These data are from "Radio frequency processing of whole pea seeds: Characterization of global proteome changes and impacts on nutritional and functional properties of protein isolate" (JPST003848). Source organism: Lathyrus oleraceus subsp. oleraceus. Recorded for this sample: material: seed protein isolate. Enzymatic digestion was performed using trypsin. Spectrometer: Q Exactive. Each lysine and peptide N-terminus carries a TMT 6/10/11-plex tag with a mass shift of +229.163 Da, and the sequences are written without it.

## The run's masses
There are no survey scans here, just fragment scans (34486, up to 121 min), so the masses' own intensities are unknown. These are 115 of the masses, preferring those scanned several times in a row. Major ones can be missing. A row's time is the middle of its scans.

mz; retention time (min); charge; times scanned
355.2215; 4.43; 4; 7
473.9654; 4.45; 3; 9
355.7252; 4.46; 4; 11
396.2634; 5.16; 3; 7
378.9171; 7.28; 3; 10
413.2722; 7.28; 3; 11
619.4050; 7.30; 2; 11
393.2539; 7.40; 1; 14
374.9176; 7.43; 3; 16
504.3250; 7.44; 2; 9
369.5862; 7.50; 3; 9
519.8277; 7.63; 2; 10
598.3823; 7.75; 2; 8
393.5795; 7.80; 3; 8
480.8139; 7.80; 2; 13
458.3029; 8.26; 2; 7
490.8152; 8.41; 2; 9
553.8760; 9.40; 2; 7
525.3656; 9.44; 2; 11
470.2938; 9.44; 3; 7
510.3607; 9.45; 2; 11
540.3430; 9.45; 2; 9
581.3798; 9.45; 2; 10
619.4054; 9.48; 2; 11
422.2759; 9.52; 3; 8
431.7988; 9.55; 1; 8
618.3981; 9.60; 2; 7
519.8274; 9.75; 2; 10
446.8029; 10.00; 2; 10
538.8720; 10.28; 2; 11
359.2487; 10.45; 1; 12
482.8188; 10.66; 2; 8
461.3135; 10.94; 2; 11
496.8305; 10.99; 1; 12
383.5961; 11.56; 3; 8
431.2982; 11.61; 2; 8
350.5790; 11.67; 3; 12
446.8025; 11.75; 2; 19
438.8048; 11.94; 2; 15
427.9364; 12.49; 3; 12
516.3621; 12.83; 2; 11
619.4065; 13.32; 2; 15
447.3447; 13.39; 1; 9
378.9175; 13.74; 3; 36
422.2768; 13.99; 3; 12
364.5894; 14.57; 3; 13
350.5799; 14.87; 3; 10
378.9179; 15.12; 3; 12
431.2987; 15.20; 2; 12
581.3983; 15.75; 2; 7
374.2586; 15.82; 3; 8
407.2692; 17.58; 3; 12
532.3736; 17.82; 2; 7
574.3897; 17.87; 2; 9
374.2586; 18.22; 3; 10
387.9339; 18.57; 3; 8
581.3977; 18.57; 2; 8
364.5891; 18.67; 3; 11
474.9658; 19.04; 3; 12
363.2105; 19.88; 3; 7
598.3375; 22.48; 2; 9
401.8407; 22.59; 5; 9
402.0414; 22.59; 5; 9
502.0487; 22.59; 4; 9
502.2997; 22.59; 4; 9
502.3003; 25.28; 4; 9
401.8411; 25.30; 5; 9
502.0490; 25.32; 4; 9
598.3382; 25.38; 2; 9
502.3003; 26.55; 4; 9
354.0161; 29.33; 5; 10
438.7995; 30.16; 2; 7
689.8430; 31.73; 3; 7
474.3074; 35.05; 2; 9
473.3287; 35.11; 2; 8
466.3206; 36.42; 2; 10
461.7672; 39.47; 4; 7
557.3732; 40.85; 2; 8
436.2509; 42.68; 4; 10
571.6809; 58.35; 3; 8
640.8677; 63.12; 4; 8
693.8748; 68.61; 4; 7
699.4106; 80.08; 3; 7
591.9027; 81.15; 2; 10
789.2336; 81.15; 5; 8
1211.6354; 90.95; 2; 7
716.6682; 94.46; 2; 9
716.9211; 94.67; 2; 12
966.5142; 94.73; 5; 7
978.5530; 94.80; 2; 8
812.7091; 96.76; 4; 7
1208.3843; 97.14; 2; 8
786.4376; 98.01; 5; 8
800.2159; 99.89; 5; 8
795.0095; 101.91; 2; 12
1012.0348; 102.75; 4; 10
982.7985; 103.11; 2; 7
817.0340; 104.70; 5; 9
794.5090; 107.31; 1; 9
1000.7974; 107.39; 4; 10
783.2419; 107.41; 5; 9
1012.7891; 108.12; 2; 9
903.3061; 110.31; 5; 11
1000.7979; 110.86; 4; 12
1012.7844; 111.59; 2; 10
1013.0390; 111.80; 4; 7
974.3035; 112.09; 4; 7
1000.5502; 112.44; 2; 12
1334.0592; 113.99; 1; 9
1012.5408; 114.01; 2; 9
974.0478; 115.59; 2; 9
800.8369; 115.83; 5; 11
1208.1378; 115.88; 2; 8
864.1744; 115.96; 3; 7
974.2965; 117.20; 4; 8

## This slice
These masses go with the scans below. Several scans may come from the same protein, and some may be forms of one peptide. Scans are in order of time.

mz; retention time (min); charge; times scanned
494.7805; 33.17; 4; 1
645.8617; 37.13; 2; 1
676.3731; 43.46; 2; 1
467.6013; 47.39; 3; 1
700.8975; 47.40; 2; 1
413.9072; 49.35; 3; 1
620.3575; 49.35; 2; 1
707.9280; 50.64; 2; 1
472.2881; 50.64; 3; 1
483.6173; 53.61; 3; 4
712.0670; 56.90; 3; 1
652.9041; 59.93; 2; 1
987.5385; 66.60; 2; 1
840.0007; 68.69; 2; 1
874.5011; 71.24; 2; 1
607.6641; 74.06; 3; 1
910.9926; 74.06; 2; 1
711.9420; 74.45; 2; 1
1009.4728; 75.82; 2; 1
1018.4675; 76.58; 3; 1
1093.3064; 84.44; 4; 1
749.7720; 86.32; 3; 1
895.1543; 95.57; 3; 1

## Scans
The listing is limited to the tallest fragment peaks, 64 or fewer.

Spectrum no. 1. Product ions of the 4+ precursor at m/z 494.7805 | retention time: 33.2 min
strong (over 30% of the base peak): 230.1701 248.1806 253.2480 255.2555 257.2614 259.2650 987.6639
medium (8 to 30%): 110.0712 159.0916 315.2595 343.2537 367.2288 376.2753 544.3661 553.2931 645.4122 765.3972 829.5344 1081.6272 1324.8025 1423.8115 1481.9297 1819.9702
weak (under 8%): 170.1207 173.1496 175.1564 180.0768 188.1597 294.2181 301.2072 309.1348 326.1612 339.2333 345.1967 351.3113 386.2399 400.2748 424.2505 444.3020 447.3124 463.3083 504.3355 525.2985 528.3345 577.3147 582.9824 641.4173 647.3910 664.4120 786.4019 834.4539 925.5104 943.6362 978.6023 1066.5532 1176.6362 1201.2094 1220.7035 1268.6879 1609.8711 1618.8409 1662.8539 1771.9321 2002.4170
Assignments: nothing assigned
Possible identities: no peptide assigned

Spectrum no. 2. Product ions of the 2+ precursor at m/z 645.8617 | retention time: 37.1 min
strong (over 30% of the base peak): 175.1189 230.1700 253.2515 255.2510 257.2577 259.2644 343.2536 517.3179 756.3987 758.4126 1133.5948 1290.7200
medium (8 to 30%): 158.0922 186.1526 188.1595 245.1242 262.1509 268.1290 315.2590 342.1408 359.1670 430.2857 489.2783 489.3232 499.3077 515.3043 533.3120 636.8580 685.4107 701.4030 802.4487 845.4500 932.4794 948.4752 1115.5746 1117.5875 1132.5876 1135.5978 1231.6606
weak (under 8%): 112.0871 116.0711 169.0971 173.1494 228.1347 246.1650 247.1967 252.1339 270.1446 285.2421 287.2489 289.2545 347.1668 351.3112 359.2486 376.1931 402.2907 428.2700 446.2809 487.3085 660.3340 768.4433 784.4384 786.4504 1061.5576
Assignments:
175.1189 y1 +R
446.2809 y4 +SLA
533.3120 y5 +S
948.4752 y9
343.2536 b1 +L
758.4126 b5
845.4500 b6 +S
932.4794 b7 +S
158.0922 y1-NH3
428.2700 y4-H2O
315.2590 a1
636.8580 parent-H2O++
1290.7200 parent
112.0871 R-NH3 immonium
230.1700 whole tag
Possible identities:
  LAQESSSLAR (fairly high, 95%)

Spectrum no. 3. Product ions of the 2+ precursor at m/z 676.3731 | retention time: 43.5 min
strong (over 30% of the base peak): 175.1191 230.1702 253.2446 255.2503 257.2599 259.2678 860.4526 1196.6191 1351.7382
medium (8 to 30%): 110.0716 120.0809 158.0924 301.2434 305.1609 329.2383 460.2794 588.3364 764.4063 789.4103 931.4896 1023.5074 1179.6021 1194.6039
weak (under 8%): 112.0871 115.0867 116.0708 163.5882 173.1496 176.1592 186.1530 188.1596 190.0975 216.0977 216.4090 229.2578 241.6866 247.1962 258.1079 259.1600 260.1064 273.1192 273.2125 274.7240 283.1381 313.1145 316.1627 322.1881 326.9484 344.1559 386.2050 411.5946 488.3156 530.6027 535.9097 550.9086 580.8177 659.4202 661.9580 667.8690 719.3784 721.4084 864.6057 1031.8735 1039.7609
Assignments:
175.1191 y1 +R
322.1881 y2 +F
764.4063 y7
1023.5074 y9 +MQ
329.2383 b1 +V
460.2794 b2 +M
588.3364 b3 +Q
789.4103 b5 +SN
860.4526 b6 +A
931.4896 b7 +A
158.0924 y1-NH3
305.1609 y2-NH3
301.2434 a1
1351.7382 parent
273.1192 SNA internal
344.1559 SNAA internal
112.0871 R-NH3 immonium
120.0809 F immonium
230.1702 whole tag
Possible identities:
  VMQSNAAVFR (high, 99%)

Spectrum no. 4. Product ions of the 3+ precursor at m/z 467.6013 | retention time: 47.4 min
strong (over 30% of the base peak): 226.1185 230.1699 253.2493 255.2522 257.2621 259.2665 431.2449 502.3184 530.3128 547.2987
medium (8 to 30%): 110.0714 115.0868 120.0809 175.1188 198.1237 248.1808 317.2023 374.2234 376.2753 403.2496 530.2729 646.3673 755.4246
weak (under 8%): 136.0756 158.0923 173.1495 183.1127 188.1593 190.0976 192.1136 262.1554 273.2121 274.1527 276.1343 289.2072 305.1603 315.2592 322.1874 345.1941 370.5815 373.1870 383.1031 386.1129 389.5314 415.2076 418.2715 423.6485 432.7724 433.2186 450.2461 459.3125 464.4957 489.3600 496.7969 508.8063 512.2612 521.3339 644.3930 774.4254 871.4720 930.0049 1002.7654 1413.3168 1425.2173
Assignments:
175.1188 y1 +R
322.1874 y2 +F
450.2461 y3 +Q
547.2987 y4 +P
274.1527 y4++
646.3673 y5 +V
774.4254 y6 +Q
871.4720 y7 +P
317.2023 b1 +S
374.2234 b2 +G
431.2449 b3 +G
530.3128 b4 +V
755.4246 b6 +PQ
158.0923 y1-NH3
305.1603 y2-NH3
433.2186 y3-NH3
530.2729 y4-NH3
289.2072 a1
403.2496 a3
502.3184 a4
198.1237 PQ-CO internal
226.1185 PQ internal
276.1343 QF internal
373.1870 PQF internal
120.0809 F immonium
230.1699 whole tag
Possible identities:
  SGGVPQVPQFR (high, 99%)

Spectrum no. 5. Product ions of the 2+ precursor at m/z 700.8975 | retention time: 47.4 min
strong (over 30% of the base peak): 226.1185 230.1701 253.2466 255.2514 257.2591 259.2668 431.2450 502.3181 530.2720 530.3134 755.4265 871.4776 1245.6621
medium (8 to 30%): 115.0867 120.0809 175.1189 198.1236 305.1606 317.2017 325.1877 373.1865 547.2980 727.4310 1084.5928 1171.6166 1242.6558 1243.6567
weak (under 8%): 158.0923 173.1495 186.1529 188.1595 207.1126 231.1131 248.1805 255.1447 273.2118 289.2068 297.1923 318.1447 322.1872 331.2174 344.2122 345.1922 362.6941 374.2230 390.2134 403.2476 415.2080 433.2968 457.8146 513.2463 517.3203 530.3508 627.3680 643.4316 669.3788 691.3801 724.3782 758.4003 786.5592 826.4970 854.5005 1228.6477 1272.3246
The same neutral mass as scan 4, at another charge and at about the same time. The peaks in common include scan 4's b2, b3, b4, b6, y1, y2, y4 and y7.
Assignments:
175.1189 y1 +R
322.1872 y2 +F
547.2980 y4 +PQ
871.4776 y7 +PQV
1084.5928 y10 +GGV
317.2017 b1 +S
374.2230 b2 +G
431.2450 b3 +G
530.3134 b4 +V
627.3680 b5 +P
755.4265 b6 +Q
854.5005 b7 +V
158.0923 y1-NH3
305.1606 y2-NH3
530.2720 y4-NH3
289.2068 a1
403.2476 a3
502.3181 a4
727.4310 a6
826.4970 a7
325.1877 VPQ internal
373.1865 PQF internal
120.0809 F immonium
230.1701 whole tag
Possible identities:
  SGGVPQVPQFR (high, 99%)

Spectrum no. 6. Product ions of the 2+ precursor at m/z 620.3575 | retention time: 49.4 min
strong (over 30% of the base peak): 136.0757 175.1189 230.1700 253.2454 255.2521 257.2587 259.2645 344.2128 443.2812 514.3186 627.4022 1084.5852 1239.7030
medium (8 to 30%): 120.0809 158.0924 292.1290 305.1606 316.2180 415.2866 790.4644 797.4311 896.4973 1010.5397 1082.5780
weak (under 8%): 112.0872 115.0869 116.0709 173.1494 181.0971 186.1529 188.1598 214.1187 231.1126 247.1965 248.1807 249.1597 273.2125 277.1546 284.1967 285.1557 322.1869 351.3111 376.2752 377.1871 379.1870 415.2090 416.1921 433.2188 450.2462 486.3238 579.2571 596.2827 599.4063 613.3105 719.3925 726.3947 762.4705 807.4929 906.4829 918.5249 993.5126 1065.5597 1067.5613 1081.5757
Assignments:
175.1189 y1 +R
322.1869 y2 +F
450.2462 y3 +Q
613.3105 y4 +Y
726.3947 y5 +L
797.4311 y6 +A
896.4973 y7 +V
344.2128 b1 +N
443.2812 b2 +V
514.3186 b3 +A
627.4022 b4 +L
790.4644 b5 +Y
918.5249 b6 +Q
158.0924 y1-NH3
305.1606 y2-NH3
433.2188 y3-NH3
596.2827 y4-NH3
316.2180 a1
415.2866 a2
486.3238 a3
599.4063 a4
762.4705 a5
1239.7030 parent
249.1597 LY-CO internal
277.1546 LY internal
284.1967 VAL internal
292.1290 YQ internal
112.0872 R-NH3 immonium
120.0809 F immonium
136.0757 Y immonium
230.1700 whole tag
Possible identities:
  NVALYQFR (high, 99%)

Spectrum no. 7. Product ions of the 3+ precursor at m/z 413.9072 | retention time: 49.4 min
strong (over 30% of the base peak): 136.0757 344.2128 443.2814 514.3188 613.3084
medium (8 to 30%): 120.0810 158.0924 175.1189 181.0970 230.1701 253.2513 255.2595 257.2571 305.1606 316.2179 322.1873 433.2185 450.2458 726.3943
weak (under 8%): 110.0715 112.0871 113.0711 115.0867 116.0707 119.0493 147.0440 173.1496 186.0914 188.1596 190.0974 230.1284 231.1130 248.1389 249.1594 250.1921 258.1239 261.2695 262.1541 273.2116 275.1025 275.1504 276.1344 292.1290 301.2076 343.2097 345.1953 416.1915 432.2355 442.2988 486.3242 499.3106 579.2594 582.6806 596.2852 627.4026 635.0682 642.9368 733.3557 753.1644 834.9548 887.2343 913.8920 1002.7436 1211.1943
Same neutral mass as scan 6, at another charge and at about the same time. The peaks in common include scan 6's b2, b3, b4, y1, y2, y3, y4 and y5.
Assignments:
175.1189 y1 +R
322.1873 y2 +F
450.2458 y3 +Q
613.3084 y4 +Y
726.3943 y5 +L
344.2128 b1 +N
443.2814 b2 +V
514.3188 b3 +A
627.4026 b4 +L
158.0924 y1-NH3
305.1606 y2-NH3
432.2355 y3-H2O
433.2185 y3-NH3
596.2852 y4-NH3
316.2179 a1
486.3242 a3
248.1389 QF-CO internal
276.1344 QF internal
292.1290 YQ internal
112.0871 R-NH3 immonium
120.0810 F immonium
136.0757 Y immonium
230.1701 whole tag
Possible identities:
  NVALYQFR (high, 99%)

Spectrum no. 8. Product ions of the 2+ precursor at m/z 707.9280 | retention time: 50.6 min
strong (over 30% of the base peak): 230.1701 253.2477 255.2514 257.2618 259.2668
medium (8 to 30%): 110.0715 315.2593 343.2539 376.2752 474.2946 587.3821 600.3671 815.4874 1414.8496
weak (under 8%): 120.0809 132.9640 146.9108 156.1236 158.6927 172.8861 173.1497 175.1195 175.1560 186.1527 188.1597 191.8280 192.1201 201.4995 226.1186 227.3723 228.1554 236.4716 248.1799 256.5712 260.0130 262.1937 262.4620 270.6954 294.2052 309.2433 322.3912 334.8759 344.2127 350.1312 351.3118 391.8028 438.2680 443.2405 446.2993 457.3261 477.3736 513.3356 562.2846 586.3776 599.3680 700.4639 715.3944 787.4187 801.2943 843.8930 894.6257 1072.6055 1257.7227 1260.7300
Assignments:
376.2752 y1 +K
513.3356 y2 +H
600.3671 y3 +S
715.3944 y4 +D
1072.6055 y7 +MLL
343.2539 b1 +I
474.2946 b2 +M
587.3821 b3 +L
700.4639 b4 +L
815.4874 b5 +D
315.2593 a1
446.2993 a2
1414.8496 parent
110.0715 H immonium
230.1701 whole tag
Possible identities:
  IMLLDSHK (high, 99%)

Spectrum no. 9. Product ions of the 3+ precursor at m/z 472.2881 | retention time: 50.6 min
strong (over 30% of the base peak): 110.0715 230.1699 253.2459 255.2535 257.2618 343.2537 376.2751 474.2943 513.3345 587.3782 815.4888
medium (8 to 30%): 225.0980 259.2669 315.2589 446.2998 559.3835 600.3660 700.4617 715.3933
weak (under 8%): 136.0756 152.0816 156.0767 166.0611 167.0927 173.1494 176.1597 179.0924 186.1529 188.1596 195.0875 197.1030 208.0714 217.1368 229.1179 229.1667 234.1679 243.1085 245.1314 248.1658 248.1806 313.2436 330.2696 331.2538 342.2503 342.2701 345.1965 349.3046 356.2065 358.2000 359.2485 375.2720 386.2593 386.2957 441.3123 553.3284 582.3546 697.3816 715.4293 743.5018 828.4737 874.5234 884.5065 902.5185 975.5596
The same neutral mass as scan 8, in a different charge state and at about the same time. The peaks in common include scan 8's b2, b3, b4, b5, y1, y2, y3 and y4.
Assignments:
376.2751 y1 +K
513.3345 y2 +H
600.3660 y3 +S
715.3933 y4 +D
358.2000 y4++
828.4737 y5 +L
343.2537 b1 +I
474.2943 b2 +M
587.3782 b3 +L
700.4617 b4 +L
815.4888 b5 +D
902.5185 b6 +S
359.2485 y1-NH3
582.3546 y3-H2O
697.3816 y4-H2O
884.5065 b6-H2O
315.2589 a1
446.2998 a2
559.3835 a3
874.5234 a6
197.1030 SH-CO internal
217.1368 ML-CO internal
225.0980 SH internal
229.1179 LD internal
245.1314 ML internal
110.0715 H immonium
230.1699 whole tag
Possible identities:
  IMLLDSHK (high, 99%)

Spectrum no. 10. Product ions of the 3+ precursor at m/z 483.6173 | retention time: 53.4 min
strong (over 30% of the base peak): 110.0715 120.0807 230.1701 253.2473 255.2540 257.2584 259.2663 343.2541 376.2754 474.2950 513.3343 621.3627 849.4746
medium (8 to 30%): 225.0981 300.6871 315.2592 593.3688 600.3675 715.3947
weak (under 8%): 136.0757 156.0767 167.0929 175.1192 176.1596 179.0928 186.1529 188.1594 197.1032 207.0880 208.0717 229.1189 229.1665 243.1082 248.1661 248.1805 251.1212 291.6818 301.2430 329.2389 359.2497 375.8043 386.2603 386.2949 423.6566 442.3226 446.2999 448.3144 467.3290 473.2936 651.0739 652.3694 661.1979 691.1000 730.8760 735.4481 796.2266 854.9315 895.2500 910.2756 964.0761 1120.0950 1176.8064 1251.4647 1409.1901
Assignments:
376.2754 y1 +K
513.3343 y2 +H
600.3675 y3 +S
300.6871 y3++
715.3947 y4 +D
343.2541 b1 +I
474.2950 b2 +M
621.3627 b3 +F
849.4746 b5 +LD
359.2497 y1-NH3
291.6818 y3-H2O++
315.2592 a1
446.2999 a2
593.3688 a3
197.1032 SH-CO internal
207.0880 SH-H2O internal
225.0981 SH internal
229.1189 LD internal
110.0715 H immonium
120.0807 F immonium
230.1701 whole tag
Possible identities:
  IMFLDSHK (high, 99%)

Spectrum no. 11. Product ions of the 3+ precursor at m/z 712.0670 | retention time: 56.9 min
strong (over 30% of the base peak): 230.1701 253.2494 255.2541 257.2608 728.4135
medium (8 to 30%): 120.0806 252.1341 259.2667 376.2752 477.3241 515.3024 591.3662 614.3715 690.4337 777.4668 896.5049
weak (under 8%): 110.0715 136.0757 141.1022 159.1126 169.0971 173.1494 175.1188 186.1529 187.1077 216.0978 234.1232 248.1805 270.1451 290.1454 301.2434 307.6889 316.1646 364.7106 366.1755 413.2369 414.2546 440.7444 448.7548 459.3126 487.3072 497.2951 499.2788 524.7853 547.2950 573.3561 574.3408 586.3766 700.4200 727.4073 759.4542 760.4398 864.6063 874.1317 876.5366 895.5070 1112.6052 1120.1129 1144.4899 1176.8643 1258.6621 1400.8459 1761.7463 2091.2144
Assignments:
376.2752 y1 +K
477.3241 y2 +T
591.3662 y3 +N
690.4337 y4 +V
777.4668 y5 +S
876.5366 y6 +V
414.2546 b2 +PS
515.3024 b3 +T
614.3715 b4 +V
728.4135 b5 +N
896.5049 b7 +PA
1258.6621 b10 +TNF
459.3126 y2-H2O
573.3561 y3-H2O
574.3408 y3-NH3
759.4542 y5-H2O
760.4398 y5-NH3
497.2951 b3-H2O
487.3072 a3
586.3766 a4
700.4200 a5
141.1022 PA-CO internal
159.1126 VS-CO internal
169.0971 PA internal
187.1077 VS internal
216.0978 TN internal
252.1341 PAT-H2O internal
270.1451 PAT internal
120.0806 F immonium
230.1701 whole tag
Possible identities:
  PSTVNPATNFVSVNTK (high, 99%)

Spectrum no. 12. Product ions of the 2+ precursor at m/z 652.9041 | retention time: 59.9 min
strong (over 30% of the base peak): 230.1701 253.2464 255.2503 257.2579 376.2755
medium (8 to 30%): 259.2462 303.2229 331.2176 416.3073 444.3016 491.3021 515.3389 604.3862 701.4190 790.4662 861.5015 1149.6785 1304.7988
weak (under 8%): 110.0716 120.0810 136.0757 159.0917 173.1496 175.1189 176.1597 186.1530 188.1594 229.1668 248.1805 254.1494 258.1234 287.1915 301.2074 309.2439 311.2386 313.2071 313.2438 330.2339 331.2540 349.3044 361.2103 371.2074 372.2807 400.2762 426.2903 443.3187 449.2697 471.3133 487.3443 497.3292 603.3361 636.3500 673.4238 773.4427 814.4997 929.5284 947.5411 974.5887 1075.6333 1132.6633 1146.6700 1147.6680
Assignments:
376.2755 y1 +K
491.3021 y2 +D
604.3862 y3 +L
790.4662 y4 +W
861.5015 y5 +A
974.5887 y6 +I
331.2176 b1 +T
444.3016 b2 +I
515.3389 b3 +A
701.4190 b4 +W
814.4997 b5 +L
929.5284 b6 +D
773.4427 y4-NH3
426.2903 b2-H2O
497.3292 b3-H2O
303.2229 a1
416.3073 a2
487.3443 a3
673.4238 a4
1304.7988 parent
371.2074 IAW internal
159.0917 W immonium
230.1701 whole tag
Possible identities:
  TIAWLDK (high, 99%)

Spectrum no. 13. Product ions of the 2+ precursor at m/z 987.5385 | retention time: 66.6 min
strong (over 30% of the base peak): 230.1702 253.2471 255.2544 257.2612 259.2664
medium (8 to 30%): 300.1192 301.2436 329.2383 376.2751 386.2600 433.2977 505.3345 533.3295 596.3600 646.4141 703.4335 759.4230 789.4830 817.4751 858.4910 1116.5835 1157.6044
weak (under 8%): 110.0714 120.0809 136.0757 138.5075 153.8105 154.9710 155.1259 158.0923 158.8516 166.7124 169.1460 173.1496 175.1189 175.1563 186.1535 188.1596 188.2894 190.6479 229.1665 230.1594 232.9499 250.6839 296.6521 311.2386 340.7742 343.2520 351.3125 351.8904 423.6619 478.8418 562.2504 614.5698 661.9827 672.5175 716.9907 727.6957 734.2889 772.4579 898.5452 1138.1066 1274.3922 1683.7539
Assignments:
376.2751 y1 +K
433.2977 y2 +G
596.3600 y3 +Y
759.4230 y4 +Y
858.4910 y5 +V
1157.6044 y8 +PSD
329.2383 b1 +V
386.2600 b2 +G
533.3295 b3 +F
646.4141 b4 +L
703.4335 b5 +G
817.4751 b6 +N
1116.5835 b9 +PSD
301.2436 a1
505.3345 a3
789.4830 a6
300.1192 PSD internal
562.2504 PSDVY internal
120.0809 F immonium
136.0757 Y immonium
230.1702 whole tag
Possible identities:
  VGFLGNPSDVYYGK (high, 99%)

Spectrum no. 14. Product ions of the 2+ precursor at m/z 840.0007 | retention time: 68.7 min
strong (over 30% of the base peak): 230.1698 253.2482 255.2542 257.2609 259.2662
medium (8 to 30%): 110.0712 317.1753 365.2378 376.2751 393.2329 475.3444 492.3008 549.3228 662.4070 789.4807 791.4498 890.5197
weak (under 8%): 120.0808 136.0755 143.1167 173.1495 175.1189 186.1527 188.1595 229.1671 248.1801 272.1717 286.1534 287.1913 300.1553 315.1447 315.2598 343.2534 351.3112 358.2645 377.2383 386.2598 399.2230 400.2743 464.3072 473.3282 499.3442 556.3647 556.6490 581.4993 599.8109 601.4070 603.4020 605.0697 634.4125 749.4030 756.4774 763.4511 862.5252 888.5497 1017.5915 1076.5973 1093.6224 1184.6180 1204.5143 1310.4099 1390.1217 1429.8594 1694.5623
Assignments:
376.2751 y1 +K
475.3444 y2 +V
603.4020 y3 +Q
789.4807 y4 +W
888.5497 y5 +V
1017.5915 y6 +E
393.2329 b1 +Y
492.3008 b2 +V
549.3228 b3 +G
662.4070 b4 +I
791.4498 b5 +E
890.5197 b6 +V
1076.5973 b7 +W
358.2645 y1-H2O
365.2378 a1
464.3072 a2
634.4125 a4
763.4511 a5
862.5252 a6
300.1553 GIE internal
399.2230 VGIE internal
136.0755 Y immonium
230.1698 whole tag
Possible identities:
  YVGIEVWQVK (high, 99%)

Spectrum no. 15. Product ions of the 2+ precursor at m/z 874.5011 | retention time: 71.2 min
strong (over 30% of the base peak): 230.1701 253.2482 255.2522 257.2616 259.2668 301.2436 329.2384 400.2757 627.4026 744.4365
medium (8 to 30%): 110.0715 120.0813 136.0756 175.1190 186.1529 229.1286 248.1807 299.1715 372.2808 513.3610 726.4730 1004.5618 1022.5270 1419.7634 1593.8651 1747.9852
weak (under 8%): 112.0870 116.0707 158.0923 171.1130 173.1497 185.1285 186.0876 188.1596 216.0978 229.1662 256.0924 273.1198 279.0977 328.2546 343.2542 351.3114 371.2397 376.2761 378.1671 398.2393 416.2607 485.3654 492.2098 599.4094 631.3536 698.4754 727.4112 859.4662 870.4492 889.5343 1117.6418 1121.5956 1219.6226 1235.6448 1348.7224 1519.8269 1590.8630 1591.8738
Assignments:
175.1190 y1 +R
416.2607 y4 +GLA
631.3536 y6 +SQ
744.4365 y7 +L
859.4662 y8 +D
1022.5270 y9 +Y
1121.5956 y10 +V
1235.6448 y11 +N
1348.7224 y12 +L
1419.7634 y13 +A
329.2384 b1 +V
400.2757 b2 +A
513.3610 b3 +L
627.4026 b4 +N
726.4730 b5 +V
889.5343 b6 +Y
1004.5618 b7 +D
1117.6418 b8 +L
158.0923 y1-NH3
229.1286 y2-NH3
727.4112 y7-NH3
301.2436 a1
372.2808 a2
485.3654 a3
599.4094 a4
698.4754 a5
1747.9852 parent
171.1130 GL internal
185.1285 AL internal
186.0876 QG internal
216.0978 SQ internal
273.1198 SQG internal
279.0977 YD internal
299.1715 ALN internal
378.1671 VYD internal
398.2393 ALNV internal
492.2098 NVYD internal
112.0870 R-NH3 immonium
136.0756 Y immonium
230.1701 whole tag
Possible identities:
  VALNVYDLSQGLAR (high, 99%)

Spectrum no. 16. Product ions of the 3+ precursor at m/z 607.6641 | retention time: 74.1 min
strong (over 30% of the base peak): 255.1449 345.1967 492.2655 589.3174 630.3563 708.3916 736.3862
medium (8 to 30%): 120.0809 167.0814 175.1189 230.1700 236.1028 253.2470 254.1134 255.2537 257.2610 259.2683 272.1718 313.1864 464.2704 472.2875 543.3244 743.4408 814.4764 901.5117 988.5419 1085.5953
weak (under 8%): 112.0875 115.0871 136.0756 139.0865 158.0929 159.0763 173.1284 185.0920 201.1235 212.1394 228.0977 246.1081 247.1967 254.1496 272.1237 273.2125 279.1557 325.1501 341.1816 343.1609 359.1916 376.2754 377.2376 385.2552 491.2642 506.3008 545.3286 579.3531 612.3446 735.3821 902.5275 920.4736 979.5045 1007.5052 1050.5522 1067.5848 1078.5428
Assignments:
175.1189 y1 +R
272.1718 y2 +P
385.2552 y3 +L
472.2875 y4 +S
543.3244 y5 +A
630.3563 y6 +S
743.4408 y7 +L
814.4764 y8 +A
901.5117 y9 +S
988.5419 y10 +S
1085.5953 y11 +P
345.1967 b1 +D
492.2655 b2 +F
589.3174 b3 +P
736.3862 b4 +F
920.4736 b6 +PS
1007.5052 b7 +S
1078.5428 b8 +A
158.0929 y1-NH3
255.1449 y2-NH3
612.3446 y6-H2O
1067.5848 y11-H2O
464.2704 a2
708.3916 a4
979.5045 a7
1050.5522 a8
159.0763 SA internal
167.0814 PS-H2O internal
173.1284 LS-CO internal
185.0920 PS internal
201.1235 LS internal
228.0977 SSA-H2O internal
246.1081 SSA internal
254.1134 PSS-H2O internal
272.1237 PSS internal
343.1609 PSSA internal
359.1916 SSAL internal
112.0875 R-NH3 immonium
120.0809 F immonium
230.1700 whole tag
Possible identities:
  DFPFPSSALSASLPR (medium, 75%)
  another sequence or form (very low, 25%)

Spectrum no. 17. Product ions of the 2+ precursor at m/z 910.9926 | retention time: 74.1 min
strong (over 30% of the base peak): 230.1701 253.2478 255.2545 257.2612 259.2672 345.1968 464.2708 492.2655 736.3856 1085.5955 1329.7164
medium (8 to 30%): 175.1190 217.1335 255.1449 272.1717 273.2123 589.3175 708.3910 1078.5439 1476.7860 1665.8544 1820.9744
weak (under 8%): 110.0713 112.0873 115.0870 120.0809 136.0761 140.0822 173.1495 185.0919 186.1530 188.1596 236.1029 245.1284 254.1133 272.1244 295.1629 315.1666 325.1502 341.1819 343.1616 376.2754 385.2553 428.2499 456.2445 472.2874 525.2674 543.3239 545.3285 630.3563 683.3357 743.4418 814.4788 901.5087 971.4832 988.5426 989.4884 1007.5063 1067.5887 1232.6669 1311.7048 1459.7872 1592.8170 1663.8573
Assignments:
175.1190 y1 +R
272.1717 y2 +P
385.2553 y3 +L
472.2874 y4 +S
543.3239 y5 +A
630.3563 y6 +S
743.4418 y7 +L
814.4788 y8 +A
901.5087 y9 +S
988.5426 y10 +S
1085.5955 y11 +P
1232.6669 y12 +F
1329.7164 y13 +P
1476.7860 y14 +F
345.1968 b1 +D
492.2655 b2 +F
589.3175 b3 +P
736.3856 b4 +F
1007.5063 b7 +PSS
1078.5439 b8 +A
255.1449 y2-NH3
1067.5887 y11-H2O
1311.7048 y13-H2O
989.4884 b7-H2O
464.2708 a2
708.3910 a4
1820.9744 parent
185.0919 PS internal
217.1335 FP-CO internal
245.1284 FP internal
254.1133 PSS-H2O internal
272.1244 PSS internal
343.1616 PSSA internal
456.2445 PSSAL internal
112.0873 R-NH3 immonium
120.0809 F immonium
230.1701 whole tag
Possible identities:
  DFPFPSSALSASLPR (medium, 75%)
  another sequence or form (very low, 25%)

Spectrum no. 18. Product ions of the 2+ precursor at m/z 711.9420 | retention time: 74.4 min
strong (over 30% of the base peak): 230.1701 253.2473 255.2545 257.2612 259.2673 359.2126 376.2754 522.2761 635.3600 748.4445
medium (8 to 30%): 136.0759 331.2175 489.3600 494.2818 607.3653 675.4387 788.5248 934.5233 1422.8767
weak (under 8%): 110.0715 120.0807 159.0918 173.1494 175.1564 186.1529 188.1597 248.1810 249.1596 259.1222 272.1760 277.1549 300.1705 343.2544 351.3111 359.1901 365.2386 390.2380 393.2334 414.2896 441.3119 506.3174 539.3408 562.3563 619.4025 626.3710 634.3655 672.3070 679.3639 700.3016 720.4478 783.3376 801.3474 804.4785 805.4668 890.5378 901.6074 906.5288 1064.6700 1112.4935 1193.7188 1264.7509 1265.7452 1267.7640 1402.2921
Assignments:
376.2754 y1 +K
489.3600 y2 +L
675.4387 y3 +W
788.5248 y4 +L
901.6074 y5 +L
1064.6700 y6 +Y
359.2126 b1 +E
522.2761 b2 +Y
635.3600 b3 +L
748.4445 b4 +L
934.5233 b5 +W
331.2175 a1
494.2818 a2
607.3653 a3
720.4478 a4
906.5288 a5
1422.8767 parent
390.2380 YLL internal
136.0759 Y immonium
159.0918 W immonium
230.1701 whole tag
Possible identities:
  EYLLWLK (high, 99%)

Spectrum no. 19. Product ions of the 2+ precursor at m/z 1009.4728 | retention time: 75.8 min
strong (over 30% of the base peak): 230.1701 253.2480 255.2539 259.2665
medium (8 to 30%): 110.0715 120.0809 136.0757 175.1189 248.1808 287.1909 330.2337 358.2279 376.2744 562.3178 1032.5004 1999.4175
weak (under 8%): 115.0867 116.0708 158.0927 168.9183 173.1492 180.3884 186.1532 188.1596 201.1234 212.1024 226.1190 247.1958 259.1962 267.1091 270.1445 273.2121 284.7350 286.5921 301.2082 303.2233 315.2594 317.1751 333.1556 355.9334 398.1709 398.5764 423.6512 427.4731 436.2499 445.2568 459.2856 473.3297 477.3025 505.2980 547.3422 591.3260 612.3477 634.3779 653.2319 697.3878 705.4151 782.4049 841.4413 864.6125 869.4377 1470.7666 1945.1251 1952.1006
Assignments:
175.1189 y1 +R
287.1909 b1 +G
358.2279 b2 +A
505.2980 b3 +F
562.3178 b4 +G
782.4049 b6 +YG
869.4377 b7 +S
1032.5004 b8 +Y
158.0927 y1-NH3
259.1962 a1
330.2337 a2
477.3025 a3
841.4413 a7
398.1709 SYF internal
120.0809 F immonium
136.0757 Y immonium
230.1701 whole tag
Possible identities:
  GAFGYGSYFSLSMMDR (high, 99%)

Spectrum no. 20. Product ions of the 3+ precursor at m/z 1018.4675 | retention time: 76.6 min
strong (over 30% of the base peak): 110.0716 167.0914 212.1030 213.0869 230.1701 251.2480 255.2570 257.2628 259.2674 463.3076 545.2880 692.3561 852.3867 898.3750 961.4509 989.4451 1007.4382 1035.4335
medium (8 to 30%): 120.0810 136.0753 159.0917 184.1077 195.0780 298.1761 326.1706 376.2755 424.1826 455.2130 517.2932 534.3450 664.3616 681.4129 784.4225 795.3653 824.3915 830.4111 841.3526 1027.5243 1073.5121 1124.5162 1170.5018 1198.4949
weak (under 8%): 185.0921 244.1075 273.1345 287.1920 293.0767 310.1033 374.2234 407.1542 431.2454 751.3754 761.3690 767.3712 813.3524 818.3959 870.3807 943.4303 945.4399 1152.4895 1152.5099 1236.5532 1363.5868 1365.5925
Assignments: nothing assigned
Possible identities: no reliable match

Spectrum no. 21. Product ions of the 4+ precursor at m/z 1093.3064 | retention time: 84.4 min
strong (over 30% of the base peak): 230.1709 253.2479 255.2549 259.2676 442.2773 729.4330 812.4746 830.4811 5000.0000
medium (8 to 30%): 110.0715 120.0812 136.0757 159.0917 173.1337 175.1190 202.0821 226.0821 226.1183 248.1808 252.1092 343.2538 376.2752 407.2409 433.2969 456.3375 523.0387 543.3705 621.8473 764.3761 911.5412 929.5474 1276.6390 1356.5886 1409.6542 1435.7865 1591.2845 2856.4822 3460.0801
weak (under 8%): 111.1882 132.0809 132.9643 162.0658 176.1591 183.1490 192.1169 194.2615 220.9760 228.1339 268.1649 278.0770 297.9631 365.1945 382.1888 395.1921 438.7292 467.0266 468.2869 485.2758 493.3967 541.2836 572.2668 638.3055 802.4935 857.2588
Assignments:
175.1190 y1 +R
442.2773 y4 +GPL
343.2538 b1 +L
456.3375 b2 +L
543.3705 b3 +S
729.4330 b5 +GE
830.4811 b6 +T
929.5474 b7 +V
812.4746 b6-H2O
911.5412 b7-H2O
202.0821 SN internal
226.1183 QP internal
228.1339 VQ internal
252.1092 HN internal
268.1649 GPL internal
365.1945 HNI internal
110.0715 H immonium
120.0812 F immonium
159.0917 W immonium
230.1709 whole tag
Possible identities:
  LLSGETVQNASNSQQPESVVHNIVFWSNGFTVNDGPLR (fairly high, 90%)

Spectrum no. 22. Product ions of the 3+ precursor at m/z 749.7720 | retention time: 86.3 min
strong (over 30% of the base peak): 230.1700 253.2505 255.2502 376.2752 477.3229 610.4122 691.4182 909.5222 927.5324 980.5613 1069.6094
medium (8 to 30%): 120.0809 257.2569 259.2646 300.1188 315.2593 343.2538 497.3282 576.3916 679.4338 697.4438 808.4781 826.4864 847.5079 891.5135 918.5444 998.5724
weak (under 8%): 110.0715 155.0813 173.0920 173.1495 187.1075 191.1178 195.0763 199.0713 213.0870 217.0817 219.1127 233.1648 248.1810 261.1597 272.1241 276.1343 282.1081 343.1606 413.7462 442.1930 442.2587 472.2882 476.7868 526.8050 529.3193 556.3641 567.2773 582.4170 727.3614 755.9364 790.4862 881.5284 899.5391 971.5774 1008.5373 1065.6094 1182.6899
Assignments:
376.2752 y1 +K
477.3229 y2 +T
576.3916 y3 +V
691.4182 y4 +D
790.4862 y5 +V
847.5079 y6 +G
918.5444 y7 +A
1065.6094 y8 +F
343.2538 b1 +L
497.3282 b3 +PG
610.4122 b4 +I
697.4438 b5 +S
826.4864 b6 +E
927.5324 b7 +T
998.5724 b8 +A
1069.6094 b9 +A
1182.6899 b10 +I
679.4338 b5-H2O
808.4781 b6-H2O
909.5222 b7-H2O
980.5613 b8-H2O
315.2593 a1
582.4170 a4
899.5391 a7
155.0813 PG internal
173.0920 TA internal
191.1178 FA-CO internal
199.0713 SE-H2O internal
217.0817 SE internal
219.1127 FA internal
233.1648 IF-CO internal
261.1597 IF internal
272.1241 GVD internal
276.1343 FAG internal
343.1606 AGVD internal
120.0809 F immonium
230.1700 whole tag
Possible identities:
  LPGISETAAIFAGVDVTK (high, 99%)

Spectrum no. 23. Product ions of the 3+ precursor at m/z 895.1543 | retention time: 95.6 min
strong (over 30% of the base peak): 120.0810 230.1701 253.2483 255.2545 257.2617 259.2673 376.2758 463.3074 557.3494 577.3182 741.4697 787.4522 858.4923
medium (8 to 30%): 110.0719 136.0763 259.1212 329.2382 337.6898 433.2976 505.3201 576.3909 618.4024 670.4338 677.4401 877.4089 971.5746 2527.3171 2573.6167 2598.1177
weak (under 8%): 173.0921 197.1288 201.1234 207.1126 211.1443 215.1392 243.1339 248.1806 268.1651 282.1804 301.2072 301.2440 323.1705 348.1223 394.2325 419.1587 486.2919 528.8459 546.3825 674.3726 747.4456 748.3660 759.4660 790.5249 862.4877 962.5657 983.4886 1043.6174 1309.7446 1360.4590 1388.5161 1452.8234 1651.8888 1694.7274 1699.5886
Assignments:
376.2758 y1 +K
463.3074 y2 +S
576.3909 y3 +I
677.4401 y4 +T
790.5249 y5 +L
962.5657 y7 +GD
301.2072 b1 +A
577.3182 b3 +EF
674.3726 b4 +P
787.4522 b5 +L
858.4923 b6 +A
971.5746 b7 +I
282.1804 PLA internal
348.1223 TMD internal
419.1587 ATMD internal
120.0810 F immonium
230.1701 whole tag
Possible identities:
  AEFPLAIATMDAFGGGDLTISK (high, 99%)

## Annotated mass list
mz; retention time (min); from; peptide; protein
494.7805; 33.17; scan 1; unlabelled; -
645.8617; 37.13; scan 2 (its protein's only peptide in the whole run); LAQESSSLAR; Histone H2B.3, variant 3 (A0A9D4WDF0) (rests on one peptide)
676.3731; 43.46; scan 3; VMQSNAAVFR; Succinate dehydrogenase [ubiquinone] flavoprotein subunit, mitochondrial (A0A9D4YG42)
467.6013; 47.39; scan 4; SGGVPQVPQFR; PPPDE domain-containing protein (A0A9D5B4J1)
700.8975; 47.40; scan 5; SGGVPQVPQFR; PPPDE domain-containing protein (A0A9D5B4J1)
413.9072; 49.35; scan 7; NVALYQFR; Proteasome subunit beta (A0A9D4YKS7)
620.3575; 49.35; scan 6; NVALYQFR; Proteasome subunit beta (A0A9D4YKS7)
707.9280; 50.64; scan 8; IMLLDSHK; Proteasome subunit beta (A0A9D4YKS7)
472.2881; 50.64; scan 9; IMLLDSHK; Proteasome subunit beta (A0A9D4YKS7)
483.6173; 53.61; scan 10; IMFLDSHK; a variant or close relative of Proteasome subunit beta (A0A9D4YKS7)
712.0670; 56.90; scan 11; PSTVNPATNFVSVNTK; PPPDE domain-containing protein (A0A9D5B4J1)
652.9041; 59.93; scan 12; TIAWLDK; Succinate dehydrogenase [ubiquinone] flavoprotein subunit, mitochondrial (A0A9D4YG42)
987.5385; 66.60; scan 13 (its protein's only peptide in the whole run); VGFLGNPSDVYYGK; Glucuronokinase 1 (A0A9D5BEQ0) (rests on one peptide)
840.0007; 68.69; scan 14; YVGIEVWQVK; Calreticulin (A0A9D4VVH6)
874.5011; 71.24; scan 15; VALNVYDLSQGLAR; PPPDE domain-containing protein (A0A9D5B4J1)
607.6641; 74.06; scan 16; DFPFPSSALSASLPR (uncertain); -
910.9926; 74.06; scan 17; DFPFPSSALSASLPR (uncertain); -
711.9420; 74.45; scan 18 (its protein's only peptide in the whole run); EYLLWLK; Mitochondrial glycoprotein (A0A9D4XZC5) (rests on one peptide)
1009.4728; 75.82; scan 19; GAFGYGSYFSLSMMDR; Proteasome subunit beta (A0A9D4YKS7)
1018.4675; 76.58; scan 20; unlabelled; -
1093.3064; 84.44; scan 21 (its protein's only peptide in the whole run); LLSGETVQNASNSQQPESVVHNIVFWSNGFTVNDGPLR; Plant UBX domain-containing protein 3 (A0A9D5BP25) (rests on one peptide)
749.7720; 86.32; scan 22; LPGISETAAIFAGVDVTK; Succinate dehydrogenase [ubiquinone] flavoprotein subunit, mitochondrial (A0A9D4YG42)
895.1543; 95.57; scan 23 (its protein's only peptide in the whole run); AEFPLAIATMDAFGGGDLTISK; CBBY-like protein (A0A9D5BN88) (rests on one peptide)

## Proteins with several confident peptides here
- Scans 3, 12 and 22: 3 peptides of Succinate dehydrogenase [ubiquinone] flavoprotein subunit, mitochondrial (KIW84_024632, A0A9D4YG42). These scans cover residues 363-380, 476-482 and 502-511 of its 628 residues.
- Scans 4, 5, 11 and 15: 3 peptides of PPPDE domain-containing protein (KIW84_034560, A0A9D5B4J1). These scans cover residues 8-21 and 154-180 of its 278 residues.
- Scans 6, 7, 8, 9, 10 and 19: 4 peptides of Proteasome subunit beta (KIW84_025552, A0A9D4YKS7) or of its close relatives.